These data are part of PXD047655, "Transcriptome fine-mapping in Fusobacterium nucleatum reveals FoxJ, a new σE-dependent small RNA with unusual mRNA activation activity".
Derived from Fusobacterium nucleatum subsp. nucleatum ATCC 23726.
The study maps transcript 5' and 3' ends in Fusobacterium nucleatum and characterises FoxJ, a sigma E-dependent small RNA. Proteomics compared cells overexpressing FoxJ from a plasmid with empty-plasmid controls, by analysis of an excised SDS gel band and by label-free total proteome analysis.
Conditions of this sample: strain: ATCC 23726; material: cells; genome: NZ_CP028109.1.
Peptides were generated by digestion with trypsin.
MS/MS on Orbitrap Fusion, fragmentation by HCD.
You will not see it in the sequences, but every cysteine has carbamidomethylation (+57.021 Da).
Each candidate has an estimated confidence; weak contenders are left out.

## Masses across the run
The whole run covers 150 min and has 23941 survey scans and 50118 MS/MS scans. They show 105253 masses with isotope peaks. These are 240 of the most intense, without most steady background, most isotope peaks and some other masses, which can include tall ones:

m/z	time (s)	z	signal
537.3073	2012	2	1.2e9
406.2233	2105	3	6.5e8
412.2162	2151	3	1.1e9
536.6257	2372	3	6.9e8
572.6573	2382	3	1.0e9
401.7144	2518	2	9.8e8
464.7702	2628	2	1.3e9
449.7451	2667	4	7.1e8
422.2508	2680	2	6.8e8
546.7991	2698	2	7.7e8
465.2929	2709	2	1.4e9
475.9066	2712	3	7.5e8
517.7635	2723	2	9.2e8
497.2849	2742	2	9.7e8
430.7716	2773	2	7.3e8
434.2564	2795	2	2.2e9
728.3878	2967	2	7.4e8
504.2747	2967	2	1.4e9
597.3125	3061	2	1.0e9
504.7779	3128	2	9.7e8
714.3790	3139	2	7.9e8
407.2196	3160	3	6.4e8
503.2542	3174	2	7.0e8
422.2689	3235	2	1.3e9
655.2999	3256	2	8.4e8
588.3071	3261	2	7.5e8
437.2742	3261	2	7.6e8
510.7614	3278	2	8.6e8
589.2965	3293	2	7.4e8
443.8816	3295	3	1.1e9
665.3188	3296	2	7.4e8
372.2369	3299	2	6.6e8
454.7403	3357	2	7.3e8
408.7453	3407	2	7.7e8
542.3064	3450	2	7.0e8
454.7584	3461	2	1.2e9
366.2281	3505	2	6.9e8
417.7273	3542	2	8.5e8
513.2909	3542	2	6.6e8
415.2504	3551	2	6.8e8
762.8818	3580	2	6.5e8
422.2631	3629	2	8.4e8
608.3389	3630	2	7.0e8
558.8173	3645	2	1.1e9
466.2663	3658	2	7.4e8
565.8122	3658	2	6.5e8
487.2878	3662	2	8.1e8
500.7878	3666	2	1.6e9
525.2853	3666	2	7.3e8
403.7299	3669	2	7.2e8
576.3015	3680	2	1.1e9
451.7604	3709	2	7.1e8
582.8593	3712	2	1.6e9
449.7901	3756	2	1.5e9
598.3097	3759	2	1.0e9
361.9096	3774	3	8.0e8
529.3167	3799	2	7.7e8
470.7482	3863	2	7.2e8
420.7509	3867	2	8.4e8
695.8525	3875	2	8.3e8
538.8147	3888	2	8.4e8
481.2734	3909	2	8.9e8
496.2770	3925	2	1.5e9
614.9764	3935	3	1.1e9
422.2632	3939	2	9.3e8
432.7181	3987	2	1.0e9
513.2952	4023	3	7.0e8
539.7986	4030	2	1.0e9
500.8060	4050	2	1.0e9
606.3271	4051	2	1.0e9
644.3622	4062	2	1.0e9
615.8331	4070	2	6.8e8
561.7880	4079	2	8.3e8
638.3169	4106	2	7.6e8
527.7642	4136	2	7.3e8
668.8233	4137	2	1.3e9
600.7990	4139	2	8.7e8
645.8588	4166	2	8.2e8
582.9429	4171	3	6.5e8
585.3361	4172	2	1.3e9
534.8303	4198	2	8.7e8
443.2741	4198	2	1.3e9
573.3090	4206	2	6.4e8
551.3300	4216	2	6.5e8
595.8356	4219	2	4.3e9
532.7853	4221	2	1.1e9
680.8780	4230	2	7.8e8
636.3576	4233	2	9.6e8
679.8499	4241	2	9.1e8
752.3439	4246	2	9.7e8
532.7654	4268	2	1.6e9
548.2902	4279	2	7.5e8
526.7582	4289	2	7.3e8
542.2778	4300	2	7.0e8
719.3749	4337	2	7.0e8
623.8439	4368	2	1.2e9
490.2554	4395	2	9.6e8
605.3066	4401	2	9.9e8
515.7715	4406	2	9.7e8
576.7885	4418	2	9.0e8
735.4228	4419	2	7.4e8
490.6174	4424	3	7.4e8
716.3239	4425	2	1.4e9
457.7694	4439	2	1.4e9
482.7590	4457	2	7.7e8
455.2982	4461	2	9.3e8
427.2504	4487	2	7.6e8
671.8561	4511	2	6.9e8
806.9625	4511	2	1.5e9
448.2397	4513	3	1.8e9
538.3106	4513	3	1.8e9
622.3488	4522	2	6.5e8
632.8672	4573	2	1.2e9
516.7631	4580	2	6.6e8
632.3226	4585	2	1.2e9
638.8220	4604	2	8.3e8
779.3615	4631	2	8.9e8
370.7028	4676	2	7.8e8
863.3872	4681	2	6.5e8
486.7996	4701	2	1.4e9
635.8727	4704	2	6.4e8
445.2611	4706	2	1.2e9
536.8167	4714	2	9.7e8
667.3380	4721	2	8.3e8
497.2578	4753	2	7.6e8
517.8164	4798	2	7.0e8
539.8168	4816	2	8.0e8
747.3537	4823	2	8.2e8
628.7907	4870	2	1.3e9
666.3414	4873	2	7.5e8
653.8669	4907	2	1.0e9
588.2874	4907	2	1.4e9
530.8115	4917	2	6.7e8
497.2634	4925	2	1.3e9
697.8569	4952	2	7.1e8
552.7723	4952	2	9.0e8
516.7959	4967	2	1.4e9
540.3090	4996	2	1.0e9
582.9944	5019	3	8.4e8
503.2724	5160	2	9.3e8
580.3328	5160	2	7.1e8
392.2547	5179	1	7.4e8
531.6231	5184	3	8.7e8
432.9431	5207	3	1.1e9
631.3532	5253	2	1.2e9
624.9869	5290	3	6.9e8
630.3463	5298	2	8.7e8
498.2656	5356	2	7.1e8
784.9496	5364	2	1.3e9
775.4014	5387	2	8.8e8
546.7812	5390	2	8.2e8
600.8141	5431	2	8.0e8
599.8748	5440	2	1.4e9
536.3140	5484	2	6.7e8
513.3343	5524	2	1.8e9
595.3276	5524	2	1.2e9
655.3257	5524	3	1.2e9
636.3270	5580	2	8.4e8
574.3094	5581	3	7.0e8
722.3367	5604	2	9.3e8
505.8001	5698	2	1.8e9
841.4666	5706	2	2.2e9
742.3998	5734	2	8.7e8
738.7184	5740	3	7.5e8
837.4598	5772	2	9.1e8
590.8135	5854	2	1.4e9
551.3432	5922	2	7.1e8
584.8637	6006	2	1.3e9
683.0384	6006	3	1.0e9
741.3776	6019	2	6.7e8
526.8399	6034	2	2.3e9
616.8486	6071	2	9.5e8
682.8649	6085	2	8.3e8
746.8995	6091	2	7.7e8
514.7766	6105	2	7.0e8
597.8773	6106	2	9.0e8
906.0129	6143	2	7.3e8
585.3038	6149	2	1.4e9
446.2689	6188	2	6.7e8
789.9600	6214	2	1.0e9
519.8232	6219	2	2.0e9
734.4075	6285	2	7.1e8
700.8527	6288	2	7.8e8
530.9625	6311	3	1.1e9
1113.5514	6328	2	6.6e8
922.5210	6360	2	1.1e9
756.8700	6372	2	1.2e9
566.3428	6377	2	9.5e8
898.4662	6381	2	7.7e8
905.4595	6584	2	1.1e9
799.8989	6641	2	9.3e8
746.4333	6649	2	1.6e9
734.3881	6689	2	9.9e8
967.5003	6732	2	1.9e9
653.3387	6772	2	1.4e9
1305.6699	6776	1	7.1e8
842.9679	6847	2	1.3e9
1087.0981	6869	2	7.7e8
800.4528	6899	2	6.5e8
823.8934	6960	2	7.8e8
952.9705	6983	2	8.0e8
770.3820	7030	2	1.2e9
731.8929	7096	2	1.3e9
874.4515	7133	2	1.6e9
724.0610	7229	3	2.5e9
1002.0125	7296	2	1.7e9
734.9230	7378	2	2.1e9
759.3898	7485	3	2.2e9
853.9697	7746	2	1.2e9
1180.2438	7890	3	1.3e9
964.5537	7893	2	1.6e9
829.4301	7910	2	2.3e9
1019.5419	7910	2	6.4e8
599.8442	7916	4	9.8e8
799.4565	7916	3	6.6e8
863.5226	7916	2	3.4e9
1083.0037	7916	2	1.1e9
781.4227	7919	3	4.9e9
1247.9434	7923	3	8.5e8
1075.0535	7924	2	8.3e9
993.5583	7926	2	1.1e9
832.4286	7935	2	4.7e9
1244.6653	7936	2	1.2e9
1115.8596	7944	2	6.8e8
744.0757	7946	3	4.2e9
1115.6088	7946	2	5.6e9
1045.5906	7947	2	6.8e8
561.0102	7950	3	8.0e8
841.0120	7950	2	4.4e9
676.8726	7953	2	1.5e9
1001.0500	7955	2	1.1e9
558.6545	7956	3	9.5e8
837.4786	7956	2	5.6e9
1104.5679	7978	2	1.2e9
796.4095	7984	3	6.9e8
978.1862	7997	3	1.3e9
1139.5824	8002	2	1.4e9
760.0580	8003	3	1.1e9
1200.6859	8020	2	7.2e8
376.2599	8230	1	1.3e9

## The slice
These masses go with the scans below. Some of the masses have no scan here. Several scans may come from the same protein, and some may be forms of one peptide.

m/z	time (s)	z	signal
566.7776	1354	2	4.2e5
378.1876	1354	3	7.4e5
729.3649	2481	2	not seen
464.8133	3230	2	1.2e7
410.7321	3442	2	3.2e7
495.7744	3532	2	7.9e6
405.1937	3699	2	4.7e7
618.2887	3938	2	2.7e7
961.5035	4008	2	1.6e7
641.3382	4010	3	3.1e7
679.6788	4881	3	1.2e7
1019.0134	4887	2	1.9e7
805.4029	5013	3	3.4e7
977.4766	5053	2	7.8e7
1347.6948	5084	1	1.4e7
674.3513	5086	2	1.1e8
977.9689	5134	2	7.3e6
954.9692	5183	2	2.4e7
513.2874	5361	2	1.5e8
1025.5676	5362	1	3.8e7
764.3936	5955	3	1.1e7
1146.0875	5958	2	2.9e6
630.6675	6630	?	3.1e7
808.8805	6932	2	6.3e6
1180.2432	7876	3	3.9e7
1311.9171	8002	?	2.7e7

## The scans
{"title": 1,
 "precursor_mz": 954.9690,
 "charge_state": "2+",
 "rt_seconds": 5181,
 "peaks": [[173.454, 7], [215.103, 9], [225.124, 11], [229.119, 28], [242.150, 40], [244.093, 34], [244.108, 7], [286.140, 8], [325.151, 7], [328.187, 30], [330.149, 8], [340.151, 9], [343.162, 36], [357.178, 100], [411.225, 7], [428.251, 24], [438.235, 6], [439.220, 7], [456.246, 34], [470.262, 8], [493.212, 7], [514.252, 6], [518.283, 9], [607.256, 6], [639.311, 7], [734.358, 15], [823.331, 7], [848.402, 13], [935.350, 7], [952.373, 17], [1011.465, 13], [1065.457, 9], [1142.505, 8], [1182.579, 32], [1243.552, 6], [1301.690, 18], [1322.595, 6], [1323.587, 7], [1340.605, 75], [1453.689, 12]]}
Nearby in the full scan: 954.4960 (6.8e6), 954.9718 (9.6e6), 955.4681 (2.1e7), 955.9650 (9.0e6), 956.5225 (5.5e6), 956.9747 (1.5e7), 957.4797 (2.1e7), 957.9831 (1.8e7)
Fragment assignments: 357.178 b3; 1340.605 y11; 242.150 b2; 343.162 QDV internal; 456.246 b4; 244.093 QD internal; 328.187 DVL internal; 428.251 a4; 734.358 y6; 1011.465 y8; 848.402 y7; 1453.689 y12; 225.124 b2-NH3; 215.103 DV internal; 518.283 y4; 340.151 b3-NH3; 1142.505 y9; 330.149 PTM internal; 439.220 b4-NH3; 493.212 PTMY internal; 1323.587 y11-NH3; 1243.552 y10; 1322.595 y11-H2O; 607.256 PTMYN internal; 438.235 b4-H2O
Leading candidate: IQDVLPTMYNSEEIEK
Certainty: confident, 99%
Protein: Uncharacterized protein (HMPREF0397_1010, D5RCS5)

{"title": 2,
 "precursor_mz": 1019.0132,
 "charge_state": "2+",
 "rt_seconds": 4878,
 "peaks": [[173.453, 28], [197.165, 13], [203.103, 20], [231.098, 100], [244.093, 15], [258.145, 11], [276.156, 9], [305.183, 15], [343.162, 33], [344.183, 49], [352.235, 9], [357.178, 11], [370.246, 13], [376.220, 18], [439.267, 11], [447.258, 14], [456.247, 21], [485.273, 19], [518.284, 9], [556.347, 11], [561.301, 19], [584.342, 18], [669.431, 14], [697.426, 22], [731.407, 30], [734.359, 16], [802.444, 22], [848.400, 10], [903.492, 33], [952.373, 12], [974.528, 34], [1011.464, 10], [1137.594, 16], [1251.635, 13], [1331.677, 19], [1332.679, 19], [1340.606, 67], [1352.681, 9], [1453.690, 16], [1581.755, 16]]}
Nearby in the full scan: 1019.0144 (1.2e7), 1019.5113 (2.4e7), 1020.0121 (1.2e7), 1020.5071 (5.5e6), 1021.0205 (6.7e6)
Against scan 1, the neutral mass is about 128.09 Da heavier. Shared peaks include scan 1's y4, y6, y7, y8, y11 and y12. Moved by the same mass: scan 1's b2 to 370.246 (b3 here), b3 to 485.273 (b4 here), b4 to 584.342 (b5 here).
Fragment assignments: 1340.606 y11; 343.162 QDV internal; 697.426 b6; 456.247 IQDV internal; 485.273 b4; 584.342 b5; 734.359 y6; 1453.690 y12; 669.431 a6; 370.246 b3; 357.178 IQD internal; 556.347 a5; 258.145 y2-H2O; 1011.464 y8; 848.400 y7; 352.235 b3-H2O; 518.284 y4; 276.156 y2
Leading candidate: KIQDVLPTMYNSEEIEK
Certainty: confident, 99%
Protein: Uncharacterized protein (HMPREF0397_1010, D5RCS5)
Probably co-isolated: TELLGGNTNYATAGLNAAGTK [z=2] - 231.098 b2; 305.183 y3; 344.183 b3; 376.220 y4; 447.258 y5; 561.301 y6; 731.407 y8; 802.444 y9; 903.492 y10; 974.528 y11; 1137.594 y12; 1251.635 y13; 1352.681 y14

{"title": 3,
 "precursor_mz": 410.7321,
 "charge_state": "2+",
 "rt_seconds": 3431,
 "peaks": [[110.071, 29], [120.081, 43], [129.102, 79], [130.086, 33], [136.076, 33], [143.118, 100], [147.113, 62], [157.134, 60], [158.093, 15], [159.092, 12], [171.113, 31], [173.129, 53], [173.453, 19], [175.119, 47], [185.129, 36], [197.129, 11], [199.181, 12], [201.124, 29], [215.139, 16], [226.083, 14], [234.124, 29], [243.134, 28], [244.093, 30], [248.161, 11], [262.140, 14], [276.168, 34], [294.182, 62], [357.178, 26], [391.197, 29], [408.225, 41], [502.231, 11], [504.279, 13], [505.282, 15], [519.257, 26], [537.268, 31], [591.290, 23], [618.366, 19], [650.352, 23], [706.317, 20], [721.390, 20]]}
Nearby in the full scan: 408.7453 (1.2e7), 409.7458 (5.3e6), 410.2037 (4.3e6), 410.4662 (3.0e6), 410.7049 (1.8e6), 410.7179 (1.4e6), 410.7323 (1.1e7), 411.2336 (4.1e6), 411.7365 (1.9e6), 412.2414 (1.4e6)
Fragment assignments: 143.118 a2; 129.102 y1-H2O; 147.113 y1; 294.182 y2; 157.134 AI-CO internal; 120.081 imm(F); 408.225 y3; 185.129 AI internal; 130.086 y1-NH3; 171.113 b2; 537.268 y4; 244.093 EN internal; 391.197 y3-NH3; 243.134 IE internal; 519.257 y4-H2O; 357.178 IEN internal; 650.352 y5; 721.390 y6; 215.139 IE-CO internal; 226.083 EN-H2O internal
Leading candidate: VAIENFK
Certainty: confident, 99%
Protein: Lipoprotein (HMPREF0397_1166, D5RD81)

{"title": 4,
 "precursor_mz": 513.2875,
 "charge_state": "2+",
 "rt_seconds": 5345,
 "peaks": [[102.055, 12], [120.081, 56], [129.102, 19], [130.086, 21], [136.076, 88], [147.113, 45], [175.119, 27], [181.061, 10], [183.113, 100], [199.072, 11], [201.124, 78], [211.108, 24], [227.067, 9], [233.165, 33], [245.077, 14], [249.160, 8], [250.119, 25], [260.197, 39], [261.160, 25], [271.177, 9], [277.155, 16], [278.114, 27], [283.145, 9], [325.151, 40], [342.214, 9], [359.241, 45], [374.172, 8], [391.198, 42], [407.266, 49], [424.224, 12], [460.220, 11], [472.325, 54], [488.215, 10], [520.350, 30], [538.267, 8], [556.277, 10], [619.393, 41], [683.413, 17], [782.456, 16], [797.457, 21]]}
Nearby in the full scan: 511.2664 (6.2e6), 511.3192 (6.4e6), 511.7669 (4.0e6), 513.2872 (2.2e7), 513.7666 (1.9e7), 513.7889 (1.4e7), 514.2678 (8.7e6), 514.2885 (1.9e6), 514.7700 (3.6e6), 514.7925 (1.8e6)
Fragment assignments: 136.076 imm(Y); 201.124 a2; 120.081 imm(F); 407.266 y3; 147.113 y1; 391.198 NYL internal; 325.151 b3-H2O; 260.197 y2; 233.165 LF-CO internal; 520.350 y4; 278.114 NY internal; 261.160 LF internal; 250.119 NY-CO internal; 211.108 b2-H2O; 797.457 y6; 130.086 y1-NH3; 129.102 y1-H2O; 683.413 y5; 277.155 YL internal; 102.055 a1; 424.224 YLF internal; 488.215 b4-H2O; 342.214 y5(2+); 249.160 YL-CO internal; 538.267 NYLF internal
Leading candidate: EVNYLFLK
Certainty: confident, 99%
Protein: Lipoprotein (HMPREF0397_1166, D5RD81)
Probably co-isolated: EDYFIALR [z=2] - 175.119 y1; 245.077 b2; 359.241 y3; 472.325 y4; 619.393 y5; 782.456 y6

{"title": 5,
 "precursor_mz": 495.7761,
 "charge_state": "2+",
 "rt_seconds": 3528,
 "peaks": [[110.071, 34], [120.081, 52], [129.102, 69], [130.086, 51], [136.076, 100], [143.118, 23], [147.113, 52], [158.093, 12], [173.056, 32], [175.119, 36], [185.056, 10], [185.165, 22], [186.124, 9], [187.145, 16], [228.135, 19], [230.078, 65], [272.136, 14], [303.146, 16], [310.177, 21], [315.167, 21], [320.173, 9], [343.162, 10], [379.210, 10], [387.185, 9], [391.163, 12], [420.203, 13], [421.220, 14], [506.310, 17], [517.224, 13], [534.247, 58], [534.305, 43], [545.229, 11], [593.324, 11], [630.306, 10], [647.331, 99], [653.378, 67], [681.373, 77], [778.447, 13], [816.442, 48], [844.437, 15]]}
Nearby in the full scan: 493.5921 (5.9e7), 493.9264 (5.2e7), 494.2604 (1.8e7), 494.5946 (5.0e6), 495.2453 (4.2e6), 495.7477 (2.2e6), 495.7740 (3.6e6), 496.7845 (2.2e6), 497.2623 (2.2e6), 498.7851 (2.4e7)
Fragment assignments: 136.076 imm(Y); 681.373 b5; 129.102 y1-H2O; 653.378 a5; 120.081 imm(F); 147.113 y1; 130.086 y1-NH3; 816.442 a6; 534.305 b4; 310.177 y2; 506.310 a4; 303.146 b2-NH3; 844.437 b6; 421.220 b3; 320.173 b2
Leading candidate: YRTLFYK
Certainty: confident, 99%
Protein: Uncharacterized protein (HMPREF0397_1010, D5RCS5)
Probably co-isolated: DGGIINMNR [z=2] - 173.056 b2; 175.119 y1; 230.078 b3; 343.162 b4; 420.203 y3; 534.247 y4; 647.331 y5

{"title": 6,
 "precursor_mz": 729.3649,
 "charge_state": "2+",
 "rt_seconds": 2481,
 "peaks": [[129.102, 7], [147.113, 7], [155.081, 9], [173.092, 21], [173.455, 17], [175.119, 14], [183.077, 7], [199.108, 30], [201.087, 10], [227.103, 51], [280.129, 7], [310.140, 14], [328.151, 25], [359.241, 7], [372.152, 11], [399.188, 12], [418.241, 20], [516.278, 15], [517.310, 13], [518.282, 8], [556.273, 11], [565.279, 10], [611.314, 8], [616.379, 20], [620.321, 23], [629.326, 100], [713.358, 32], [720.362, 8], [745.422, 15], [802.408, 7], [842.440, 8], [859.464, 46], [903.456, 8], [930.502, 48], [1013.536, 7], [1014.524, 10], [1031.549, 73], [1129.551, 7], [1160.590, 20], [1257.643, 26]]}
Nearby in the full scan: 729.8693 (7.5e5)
Fragment assignments: 629.326 y11(2+); 1031.549 y9; 227.103 PE internal; 930.502 y8; 859.464 y7; 199.108 PE-CO internal; 1257.643 y11; 328.151 PET internal; 620.321 y11-H2O(2+); 173.092 a2; 616.379 y5; 1160.590 y10; 418.241 y3; 745.422 y6; 516.278 y9(2+); 310.140 PET-H2O internal; 517.310 y4; 399.188 APET internal; 201.087 b2; 1014.524 y9-NH3; 720.362 parent-H2O(2+); 842.440 y7-NH3; 280.129 b3-H2O; 129.102 y1-H2O; 147.113 y1; 183.077 b2-H2O; 1013.536 y9-H2O
Leading candidate: EAPETANEVVRDK
Certainty: confident, 99%
Protein: Lipoprotein (HMPREF0397_1166, D5RD81)

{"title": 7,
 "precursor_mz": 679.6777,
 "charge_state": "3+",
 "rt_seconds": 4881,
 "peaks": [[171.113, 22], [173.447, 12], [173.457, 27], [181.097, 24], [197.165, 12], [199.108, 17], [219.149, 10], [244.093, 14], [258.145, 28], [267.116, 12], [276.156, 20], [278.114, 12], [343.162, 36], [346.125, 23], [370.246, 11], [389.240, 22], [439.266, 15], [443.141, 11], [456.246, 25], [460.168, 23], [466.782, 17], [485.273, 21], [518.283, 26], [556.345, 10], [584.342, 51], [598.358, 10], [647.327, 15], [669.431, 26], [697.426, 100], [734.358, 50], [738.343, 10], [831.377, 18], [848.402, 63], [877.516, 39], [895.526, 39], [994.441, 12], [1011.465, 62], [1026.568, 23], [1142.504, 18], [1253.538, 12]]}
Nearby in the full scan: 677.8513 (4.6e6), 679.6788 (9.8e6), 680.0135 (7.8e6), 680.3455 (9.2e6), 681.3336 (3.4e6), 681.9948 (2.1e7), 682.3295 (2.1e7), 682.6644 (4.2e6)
Same neutral mass as scan 2, at another charge and at about the same time. The peaks in common include that scan's b4, b5, b6, y2, y4, y6, y7 and y8.
Fragment assignments: 697.426 b6; 848.402 y7; 1011.465 y8; 584.342 b5; 734.358 y6; 895.526 b8; 877.516 b8-H2O; 343.162 QDV internal; 258.145 y2-H2O; 669.431 a6; 518.283 y4; 456.246 IQDV internal; 181.097 PT-H2O internal; 1026.568 b9; 460.168 NSEE internal; 346.125 SEE internal; 389.240 y3; 171.113 PT-CO internal; 485.273 b4; 276.156 y2; 1142.504 y9; 831.377 y7-NH3; 199.108 PT internal; 439.266 b8-H2O(2+); 647.327 y5; 244.093 QD internal; 994.441 y8-NH3; 278.114 YN internal; 370.246 b3; 556.345 a5
Leading candidate: KIQDVLPTMYNSEEIEK
Certainty: confident, 99%
Protein: Uncharacterized protein (HMPREF0397_1010, D5RCS5)

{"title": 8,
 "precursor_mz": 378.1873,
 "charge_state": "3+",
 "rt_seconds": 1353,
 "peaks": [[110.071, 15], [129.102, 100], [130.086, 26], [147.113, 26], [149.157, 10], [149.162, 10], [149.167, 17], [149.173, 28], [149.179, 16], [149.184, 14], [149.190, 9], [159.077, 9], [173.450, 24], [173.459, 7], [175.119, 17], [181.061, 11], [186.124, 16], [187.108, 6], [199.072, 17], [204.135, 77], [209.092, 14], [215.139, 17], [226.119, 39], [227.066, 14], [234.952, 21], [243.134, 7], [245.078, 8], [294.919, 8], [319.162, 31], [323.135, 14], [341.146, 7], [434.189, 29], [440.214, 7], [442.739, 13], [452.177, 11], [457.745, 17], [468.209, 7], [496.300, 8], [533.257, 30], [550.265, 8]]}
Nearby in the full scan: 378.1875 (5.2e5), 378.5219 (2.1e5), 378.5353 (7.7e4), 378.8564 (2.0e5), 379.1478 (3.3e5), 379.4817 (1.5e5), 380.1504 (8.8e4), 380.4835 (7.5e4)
Fragment assignments: 129.102 y1-H2O; 204.135 y2; 319.162 y3; 533.257 y5; 434.189 y4; 130.086 y1-NH3; 147.113 y1; 215.139 a2; 186.124 y2-H2O; 243.134 b2; 187.108 y2-NH3
Leading candidate: IEDNKVDDGK
Certainty: fairly confident, 95%
Protein: Lipoprotein (HMPREF0397_1166, D5RD81)

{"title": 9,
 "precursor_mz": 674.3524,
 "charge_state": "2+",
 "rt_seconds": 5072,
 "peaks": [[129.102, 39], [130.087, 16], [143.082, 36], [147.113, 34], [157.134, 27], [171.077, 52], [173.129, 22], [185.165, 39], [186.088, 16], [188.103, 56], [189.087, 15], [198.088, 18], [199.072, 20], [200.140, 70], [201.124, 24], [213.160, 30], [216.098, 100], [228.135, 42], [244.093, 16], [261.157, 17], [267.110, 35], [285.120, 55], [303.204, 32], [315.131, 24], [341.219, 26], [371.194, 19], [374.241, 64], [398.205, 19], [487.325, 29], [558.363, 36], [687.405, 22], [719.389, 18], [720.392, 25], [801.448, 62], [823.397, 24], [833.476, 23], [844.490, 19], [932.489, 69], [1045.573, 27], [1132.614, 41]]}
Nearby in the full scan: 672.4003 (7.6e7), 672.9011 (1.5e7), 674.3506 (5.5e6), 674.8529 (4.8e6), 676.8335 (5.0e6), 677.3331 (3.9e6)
Fragment assignments: 216.098 b2; 932.489 y9; 374.241 y4; 801.448 y8; 188.103 a2; 285.120 b3-H2O; 171.077 TS-H2O internal; 228.135 AGV internal; 1132.614 y11; 129.102 y1-H2O; 558.363 y6; 147.113 y1; 303.204 y3; 487.325 y5; 1045.573 y10; 341.219 LAGV internal; 201.124 SL internal; 315.131 NEA internal; 173.129 SL-CO internal; 687.405 y7; 199.072 b2-NH3; 398.205 b4-H2O; 198.088 b2-H2O; 130.087 y1-NH3; 244.093 NE internal; 189.087 TS internal
Leading candidate: NTSLMNEALAGVK
Certainty: confident, 99%
Protein: Lipoprotein (HMPREF0397_1166, D5RD81)

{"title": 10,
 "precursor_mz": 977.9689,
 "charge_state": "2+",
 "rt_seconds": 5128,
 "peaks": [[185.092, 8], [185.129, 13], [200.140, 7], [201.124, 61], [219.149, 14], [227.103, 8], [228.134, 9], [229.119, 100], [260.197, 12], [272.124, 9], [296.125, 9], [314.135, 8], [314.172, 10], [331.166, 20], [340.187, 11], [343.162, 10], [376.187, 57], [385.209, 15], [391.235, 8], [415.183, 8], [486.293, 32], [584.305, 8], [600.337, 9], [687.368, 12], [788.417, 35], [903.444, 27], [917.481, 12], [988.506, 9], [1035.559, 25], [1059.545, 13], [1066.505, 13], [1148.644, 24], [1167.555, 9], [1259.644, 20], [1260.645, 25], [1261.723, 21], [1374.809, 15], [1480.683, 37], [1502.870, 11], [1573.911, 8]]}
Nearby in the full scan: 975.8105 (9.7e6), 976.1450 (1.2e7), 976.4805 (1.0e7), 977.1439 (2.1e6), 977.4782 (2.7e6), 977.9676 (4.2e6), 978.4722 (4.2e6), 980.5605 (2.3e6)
Fragment assignments: 229.119 b2; 201.124 a2; 376.187 b3; 1480.683 y13; 788.417 y7; 486.293 y4; 903.444 y8; 1066.505 y9; 687.368 y6; 260.197 y2; 340.187 PEL internal; 1167.555 y10; 600.337 y5; 296.125 PSE-H2O internal; 415.183 PSET internal; 227.103 PE internal; 185.092 PS internal; 314.135 PSE internal
Leading candidate: DIFVPSETYN[Deamidated]TSNPELK
Certainty: confident, 99%
Protein: Lipoprotein (HMPREF0397_1166, D5RD81)

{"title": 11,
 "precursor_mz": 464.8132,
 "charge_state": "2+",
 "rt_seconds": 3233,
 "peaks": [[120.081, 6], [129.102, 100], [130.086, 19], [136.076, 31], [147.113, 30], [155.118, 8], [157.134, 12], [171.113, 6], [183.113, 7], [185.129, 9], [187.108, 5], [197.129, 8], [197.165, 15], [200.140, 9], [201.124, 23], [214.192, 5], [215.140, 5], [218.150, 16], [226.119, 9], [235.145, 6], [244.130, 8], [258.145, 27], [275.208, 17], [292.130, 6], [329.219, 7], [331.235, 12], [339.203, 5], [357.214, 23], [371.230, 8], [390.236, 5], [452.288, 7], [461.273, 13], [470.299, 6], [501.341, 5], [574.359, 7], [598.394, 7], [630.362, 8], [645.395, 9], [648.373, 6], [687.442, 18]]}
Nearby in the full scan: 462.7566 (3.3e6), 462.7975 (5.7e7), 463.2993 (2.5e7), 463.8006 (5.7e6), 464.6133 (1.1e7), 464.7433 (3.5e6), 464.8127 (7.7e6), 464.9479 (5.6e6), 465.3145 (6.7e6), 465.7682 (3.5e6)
Fragment assignments: 129.102 y1-H2O; 147.113 y1; 258.145 SVA internal; 357.214 SVAV internal; 201.124 y2-NH3; 130.086 y1-NH3; 687.442 y7; 218.150 y2; 331.235 y3; 200.140 y2-H2O; 371.230 ISVA internal; 329.219 b3; 598.394 b6; 501.341 y5; 214.192 a2
Leading candidate: KISVAVIAK
Certainty: confident, 99%
Protein: Lipoprotein (HMPREF0397_1166, D5RD81)
Probably co-isolated: KLAYATVAIADKK [z=3] - 275.208 y2; 390.236 y3; 461.273 y4; 574.359 y5; 645.395 y6; 648.373 b6

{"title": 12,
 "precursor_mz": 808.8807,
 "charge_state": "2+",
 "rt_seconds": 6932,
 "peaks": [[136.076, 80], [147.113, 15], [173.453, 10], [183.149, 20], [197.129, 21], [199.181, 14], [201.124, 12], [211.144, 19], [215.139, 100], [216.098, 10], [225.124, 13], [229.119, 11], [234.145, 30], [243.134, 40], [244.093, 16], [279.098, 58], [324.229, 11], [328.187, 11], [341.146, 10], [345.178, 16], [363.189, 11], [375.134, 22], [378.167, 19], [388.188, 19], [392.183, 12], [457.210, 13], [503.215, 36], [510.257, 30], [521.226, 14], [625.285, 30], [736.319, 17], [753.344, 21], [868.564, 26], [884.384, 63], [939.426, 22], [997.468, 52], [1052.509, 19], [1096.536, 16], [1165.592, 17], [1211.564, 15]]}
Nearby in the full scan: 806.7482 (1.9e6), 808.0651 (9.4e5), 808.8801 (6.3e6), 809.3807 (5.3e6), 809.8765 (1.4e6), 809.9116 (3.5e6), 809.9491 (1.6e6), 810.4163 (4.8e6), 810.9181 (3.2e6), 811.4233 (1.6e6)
Fragment assignments: 215.139 a2; 136.076 imm(Y); 884.384 y7; 279.098 YD internal; 997.468 y8; 243.134 b2; 503.215 b4-H2O; 510.257 y4; 625.285 y5; 234.145 y2; 375.134 MQD internal; 753.344 y6; 378.167 YDV internal; 388.188 b3-H2O; 736.319 y6-NH3; 345.178 y3-H2O; 244.093 QD internal; 1096.536 y9; 1211.564 y10; 147.113 y1; 521.226 b4; 225.124 b2-H2O; 392.183 LYD internal; 328.187 DVI internal; 363.189 y3; 216.098 QD-CO internal
Leading candidate: ELYDVIMQDFESK
Certainty: confident, 99%
Protein: Lipoprotein (HMPREF0397_1166, D5RD81)

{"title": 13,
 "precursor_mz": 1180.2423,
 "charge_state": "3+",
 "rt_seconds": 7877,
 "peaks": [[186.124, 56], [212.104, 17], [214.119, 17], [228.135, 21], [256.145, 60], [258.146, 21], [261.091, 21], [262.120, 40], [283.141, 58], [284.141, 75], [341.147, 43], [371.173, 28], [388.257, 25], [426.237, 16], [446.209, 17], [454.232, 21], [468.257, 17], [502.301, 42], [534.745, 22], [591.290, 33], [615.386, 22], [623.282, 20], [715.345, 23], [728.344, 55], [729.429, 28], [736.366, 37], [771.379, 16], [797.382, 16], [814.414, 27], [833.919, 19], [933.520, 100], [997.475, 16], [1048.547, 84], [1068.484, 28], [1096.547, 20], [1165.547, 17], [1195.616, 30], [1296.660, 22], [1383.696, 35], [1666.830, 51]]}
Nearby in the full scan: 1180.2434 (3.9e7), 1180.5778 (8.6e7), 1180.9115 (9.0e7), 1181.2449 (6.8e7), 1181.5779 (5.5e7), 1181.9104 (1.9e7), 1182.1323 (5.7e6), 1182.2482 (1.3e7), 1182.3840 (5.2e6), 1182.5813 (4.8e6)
Fragment assignments: none made
Leading candidate: unknown

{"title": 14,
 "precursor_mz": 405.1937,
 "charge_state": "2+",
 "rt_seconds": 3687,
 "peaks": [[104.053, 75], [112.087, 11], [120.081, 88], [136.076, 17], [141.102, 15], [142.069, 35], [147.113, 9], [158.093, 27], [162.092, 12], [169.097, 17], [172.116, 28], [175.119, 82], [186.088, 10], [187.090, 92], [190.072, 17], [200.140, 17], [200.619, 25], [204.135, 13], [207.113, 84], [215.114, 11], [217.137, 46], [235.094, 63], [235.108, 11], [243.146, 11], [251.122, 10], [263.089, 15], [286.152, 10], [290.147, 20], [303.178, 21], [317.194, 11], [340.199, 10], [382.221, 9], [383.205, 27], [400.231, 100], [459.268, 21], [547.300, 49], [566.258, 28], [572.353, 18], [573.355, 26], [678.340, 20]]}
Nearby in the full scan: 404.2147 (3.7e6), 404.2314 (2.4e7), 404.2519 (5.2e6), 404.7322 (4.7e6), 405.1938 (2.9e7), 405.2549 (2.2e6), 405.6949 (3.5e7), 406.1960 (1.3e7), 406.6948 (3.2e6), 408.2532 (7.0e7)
Fragment assignments: 400.231 y4; 120.081 imm(F); 175.119 y1; 104.053 imm(M); 235.094 a2; 547.300 y5; 158.093 y1-NH3; 383.205 y4-NH3; 200.619 y4(2+); 303.178 y3; 678.340 y6; 169.097 PA internal; 263.089 b2; 141.102 PA-CO internal; 112.087 imm(R-NH3); 215.114 y2-NH3; 286.152 y3-NH3; 382.221 y4-H2O
Leading candidate: MMFPAGR
Certainty: confident, 99%
Protein: Lipoprotein (HMPREF0397_1166, D5RD81)

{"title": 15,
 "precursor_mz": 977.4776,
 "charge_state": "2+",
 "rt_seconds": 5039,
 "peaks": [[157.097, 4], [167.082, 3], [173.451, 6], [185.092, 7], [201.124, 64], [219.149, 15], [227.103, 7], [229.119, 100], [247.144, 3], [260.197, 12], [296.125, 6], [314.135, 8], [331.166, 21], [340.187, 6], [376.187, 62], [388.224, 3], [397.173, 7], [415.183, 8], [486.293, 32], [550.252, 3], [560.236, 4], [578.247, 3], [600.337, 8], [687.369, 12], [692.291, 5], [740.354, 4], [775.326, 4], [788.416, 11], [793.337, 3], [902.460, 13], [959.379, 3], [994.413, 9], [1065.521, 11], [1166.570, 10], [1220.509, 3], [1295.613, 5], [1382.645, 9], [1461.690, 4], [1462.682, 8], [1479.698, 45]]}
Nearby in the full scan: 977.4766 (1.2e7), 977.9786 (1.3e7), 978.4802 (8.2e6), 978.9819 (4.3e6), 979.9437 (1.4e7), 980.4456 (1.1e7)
Compared with scan 10, the neutral mass is about 0.98 Da lighter. Shared peaks include that scan's b2, b3, y2, y4, y5, y6 and y7. Moved by the same mass: scan 10's y8 to 902.460, y9 to 1065.521, y10 to 1166.570, y13 to 1479.698.
Fragment assignments: 229.119 b2; 201.124 a2; 376.187 b3; 1479.698 y13; 486.293 y4; 219.149 FV-CO internal; 902.460 y8; 687.369 y6; 260.197 y2; 788.416 y7; 1065.521 y9; 1166.570 y10; 1382.645 y12; 600.337 y5; 415.183 PSET internal; 314.135 PSE internal; 1462.682 y13-NH3; 227.103 PE internal; 185.092 PS internal; 296.125 PSE-H2O internal; 340.187 PEL internal; 692.291 PSETYN internal; 1295.613 y11; 1461.690 y13-H2O; 740.354 y13(2+); 157.097 PS-CO internal; 578.247 PSETY internal; 167.082 PS-H2O internal; 247.144 FV internal
Leading candidate: DIFVPSETYNTSNPELK
Certainty: confident, 99%
Protein: Lipoprotein (HMPREF0397_1166, D5RD81)

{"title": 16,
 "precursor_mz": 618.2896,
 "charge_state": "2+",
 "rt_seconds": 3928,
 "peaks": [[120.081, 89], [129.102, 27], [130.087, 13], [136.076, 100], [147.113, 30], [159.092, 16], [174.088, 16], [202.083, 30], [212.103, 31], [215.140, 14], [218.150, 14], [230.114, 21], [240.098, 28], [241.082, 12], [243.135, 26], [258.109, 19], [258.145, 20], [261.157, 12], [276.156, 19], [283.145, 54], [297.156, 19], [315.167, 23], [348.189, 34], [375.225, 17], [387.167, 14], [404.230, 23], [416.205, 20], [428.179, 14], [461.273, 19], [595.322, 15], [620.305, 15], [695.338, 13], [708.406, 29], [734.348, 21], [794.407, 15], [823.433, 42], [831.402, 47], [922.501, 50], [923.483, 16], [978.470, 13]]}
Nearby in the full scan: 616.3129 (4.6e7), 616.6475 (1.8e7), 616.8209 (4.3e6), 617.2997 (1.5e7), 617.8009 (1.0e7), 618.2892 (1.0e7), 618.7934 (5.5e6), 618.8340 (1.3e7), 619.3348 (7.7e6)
Fragment assignments: 120.081 imm(F); 831.402 y7; 147.113 y1; 240.098 b2-H2O; 129.102 y1-H2O; 404.230 y3; 734.348 y6; 230.114 a2; 416.205 y7(2+); 258.109 b2; 159.092 imm(W); 620.305 y5; 218.150 y2; 428.179 PNSE internal; 387.167 b3-H2O; 978.470 y8; 130.087 y1-NH3; 241.082 b2-NH3
Leading candidate: QEFPNSEWAK
Certainty: confident, 99%
Protein: Lipoprotein (HMPREF0397_1166, D5RD81)

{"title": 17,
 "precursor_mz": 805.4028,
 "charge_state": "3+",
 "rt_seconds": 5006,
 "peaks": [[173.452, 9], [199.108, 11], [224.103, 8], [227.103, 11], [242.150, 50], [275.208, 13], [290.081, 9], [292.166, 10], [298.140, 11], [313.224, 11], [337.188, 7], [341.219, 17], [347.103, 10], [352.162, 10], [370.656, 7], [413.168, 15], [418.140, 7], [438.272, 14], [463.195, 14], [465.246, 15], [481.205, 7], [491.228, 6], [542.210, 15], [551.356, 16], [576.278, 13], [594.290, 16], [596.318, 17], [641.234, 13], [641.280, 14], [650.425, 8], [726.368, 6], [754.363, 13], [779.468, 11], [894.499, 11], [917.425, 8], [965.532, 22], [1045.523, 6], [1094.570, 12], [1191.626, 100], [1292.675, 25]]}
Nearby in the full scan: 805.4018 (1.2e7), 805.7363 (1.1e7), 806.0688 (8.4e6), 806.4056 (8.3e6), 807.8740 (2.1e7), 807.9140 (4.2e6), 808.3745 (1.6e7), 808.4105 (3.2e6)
Fragment assignments: none made
Leading candidate: unidentified

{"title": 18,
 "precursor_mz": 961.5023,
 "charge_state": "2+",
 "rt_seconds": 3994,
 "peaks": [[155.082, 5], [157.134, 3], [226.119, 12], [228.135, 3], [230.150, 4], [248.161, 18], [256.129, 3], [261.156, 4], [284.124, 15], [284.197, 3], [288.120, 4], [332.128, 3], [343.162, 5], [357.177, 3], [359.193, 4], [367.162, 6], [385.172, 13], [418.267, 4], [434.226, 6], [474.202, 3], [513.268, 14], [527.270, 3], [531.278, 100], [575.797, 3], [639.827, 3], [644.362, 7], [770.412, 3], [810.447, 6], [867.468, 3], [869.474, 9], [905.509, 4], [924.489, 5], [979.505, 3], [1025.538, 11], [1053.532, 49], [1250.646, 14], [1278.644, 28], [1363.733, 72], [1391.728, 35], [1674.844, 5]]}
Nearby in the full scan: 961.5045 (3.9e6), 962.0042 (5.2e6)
Fragment assignments: 531.278 y5; 1363.733 a14; 1053.532 b11; 1391.728 b14; 1278.644 b13; 248.161 y2; 284.124 GEP internal; 1250.646 a13; 513.268 y5-H2O; 385.172 PGET internal; 226.119 PQ internal; 1025.538 a11; 869.474 y8; 644.362 y6; 434.226 y4; 810.447 b8; 155.082 GP internal; 1674.844 b17; 924.489 b10; 230.150 y2-H2O; 359.193 y3-H2O; 288.120 GET internal; 228.135 IGG internal; 867.468 b9; 575.797 b12(2+); 639.827 b13(2+); 527.270 b11(2+); 357.177 EIGG internal
Leading candidate: SGGPIREIGGEPQIPGETK
Certainty: confident, 99%
Protein: Lipoprotein (HMPREF0397_1166, D5RD81)

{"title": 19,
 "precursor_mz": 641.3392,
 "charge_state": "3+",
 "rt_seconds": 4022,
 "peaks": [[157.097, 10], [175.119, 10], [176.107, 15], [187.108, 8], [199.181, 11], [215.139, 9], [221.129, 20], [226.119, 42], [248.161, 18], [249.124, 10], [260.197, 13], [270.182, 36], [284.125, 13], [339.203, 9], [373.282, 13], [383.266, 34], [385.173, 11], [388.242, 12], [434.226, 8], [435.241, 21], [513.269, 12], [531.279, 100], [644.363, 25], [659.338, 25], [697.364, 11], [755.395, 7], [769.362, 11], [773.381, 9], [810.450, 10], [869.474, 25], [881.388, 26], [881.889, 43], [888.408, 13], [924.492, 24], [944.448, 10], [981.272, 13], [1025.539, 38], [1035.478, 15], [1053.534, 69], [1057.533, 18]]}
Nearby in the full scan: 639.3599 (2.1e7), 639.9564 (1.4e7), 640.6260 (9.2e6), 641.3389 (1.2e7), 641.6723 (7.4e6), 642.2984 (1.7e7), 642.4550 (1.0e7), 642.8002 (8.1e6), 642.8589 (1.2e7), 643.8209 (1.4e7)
Same neutral mass as scan 18, in a different charge state and at about the same time. Shared peaks include that scan's b8, b10, b11, y2, y4, y5, y6 and y8.
Fragment assignments: 531.279 y5; 1053.534 b11; 1025.539 a11; 644.363 y6; 869.474 y8; 924.492 b10; 435.241 y8(2+); 248.161 y2; 284.125 GEP internal; 513.269 y5-H2O; 385.173 PGET internal; 697.364 b7; 810.450 b8; 339.203 PQI internal; 434.226 y4; 755.395 y7-NH3
Leading candidate: SGGPIREIGGEPQIPGETK
Certainty: fairly confident, 90%
Protein: Lipoprotein (HMPREF0397_1166, D5RD81)
Probably co-isolated: FTFDNPTAENK [z=2] - 249.124 b2; 659.338 y6; 773.381 y7; 888.408 y8; 1035.478 y9

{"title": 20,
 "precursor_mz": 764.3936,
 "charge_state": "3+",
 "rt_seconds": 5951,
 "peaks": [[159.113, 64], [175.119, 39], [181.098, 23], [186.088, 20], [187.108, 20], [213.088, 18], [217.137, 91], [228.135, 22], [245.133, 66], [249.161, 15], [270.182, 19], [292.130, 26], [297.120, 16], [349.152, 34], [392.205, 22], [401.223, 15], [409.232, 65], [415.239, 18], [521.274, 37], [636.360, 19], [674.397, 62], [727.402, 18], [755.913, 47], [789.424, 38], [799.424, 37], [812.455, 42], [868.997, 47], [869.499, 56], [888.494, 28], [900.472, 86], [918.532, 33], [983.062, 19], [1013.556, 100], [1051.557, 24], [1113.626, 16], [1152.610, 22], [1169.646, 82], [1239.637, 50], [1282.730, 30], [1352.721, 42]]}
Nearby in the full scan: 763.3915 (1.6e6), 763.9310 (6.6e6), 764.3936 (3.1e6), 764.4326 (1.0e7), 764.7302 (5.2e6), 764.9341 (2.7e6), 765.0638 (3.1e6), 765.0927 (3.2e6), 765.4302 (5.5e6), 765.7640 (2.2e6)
Fragment assignments: 159.113 a2; 674.397 y6; 1239.637 y11; 1352.721 y12; 789.424 y7; 349.152 YQG internal; 888.494 y8; 1051.557 y9; 1152.610 y10; 187.108 b2
Leading candidate: SVYQGQYILSTYVDGSLNRK
Certainty: fairly confident, 90%
Protein: Lipoprotein (HMPREF0397_1166, D5RD81)
Probably co-isolated: MLIGVLTYNIPHR [z=2] - 175.119 y1; 245.133 b2; 409.232 y3; 415.239 b4; 636.360 y5; 799.424 y6; 900.472 y7; 1013.556 y8; 1169.646 y10; 1282.730 y11

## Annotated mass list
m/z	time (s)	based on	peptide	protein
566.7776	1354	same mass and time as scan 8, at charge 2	IEDNKVDDGK	Lipoprotein (D5RD81)
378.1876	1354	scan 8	IEDNKVDDGK	Lipoprotein (D5RD81)
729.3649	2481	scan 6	EAPETANEVVRDK	Lipoprotein (D5RD81)
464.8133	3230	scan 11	KISVAVIAK	Lipoprotein (D5RD81)
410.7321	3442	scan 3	VAIENFK	Lipoprotein (D5RD81)
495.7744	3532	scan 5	YRTLFYK	Uncharacterized protein (D5RCS5)
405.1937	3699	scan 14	MMFPAGR	Lipoprotein (D5RD81)
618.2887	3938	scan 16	QEFPNSEWAK	Lipoprotein (D5RD81)
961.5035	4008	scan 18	SGGPIREIGGEPQIPGETK	Lipoprotein (D5RD81)
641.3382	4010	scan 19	SGGPIREIGGEPQIPGETK	Lipoprotein (D5RD81)
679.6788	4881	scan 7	KIQDVLPTMYNSEEIEK	Uncharacterized protein (D5RCS5)
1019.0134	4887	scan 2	KIQDVLPTMYNSEEIEK	Uncharacterized protein (D5RCS5)
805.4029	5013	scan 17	unassigned	-
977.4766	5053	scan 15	DIFVPSETYNTSNPELK	Lipoprotein (D5RD81)
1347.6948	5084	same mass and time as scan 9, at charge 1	NTSLMNEALAGVK	Lipoprotein (D5RD81)
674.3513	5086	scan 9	NTSLMNEALAGVK	Lipoprotein (D5RD81)
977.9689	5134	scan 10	DIFVPSETYN[Deamidated]TSNPELK	Lipoprotein (D5RD81)
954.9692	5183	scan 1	IQDVLPTMYNSEEIEK	Uncharacterized protein (D5RCS5)
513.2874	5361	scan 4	EVNYLFLK	Lipoprotein (D5RD81)
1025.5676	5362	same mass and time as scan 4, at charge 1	EVNYLFLK	Lipoprotein (D5RD81)
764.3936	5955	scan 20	SVYQGQYILSTYVDGSLNRK	Lipoprotein (D5RD81)
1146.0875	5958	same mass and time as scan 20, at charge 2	SVYQGQYILSTYVDGSLNRK	Lipoprotein (D5RD81)
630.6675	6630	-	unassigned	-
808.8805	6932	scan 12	ELYDVIMQDFESK	Lipoprotein (D5RD81)
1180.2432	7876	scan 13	unassigned	-
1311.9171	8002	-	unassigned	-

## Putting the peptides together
- Scans 1, 2, 5 and 7: 3 peptides of Uncharacterized protein (HMPREF0397_1010, D5RCS5). These scans cover residues 54-60 and 88-104 of its 134 residues.
- Scans 3, 4, 6, 8, 9, 10, 11, 12, 14, 15, 16, 18, 19 and 20: 12 peptides of Lipoprotein (HMPREF0397_1166, D5RD81). These scans cover residues 28-56, 135-162, 169-181, 194-200, 204-211, 218-230, 254-270, 297-309, 351-357 and 398-407 of its 417 residues.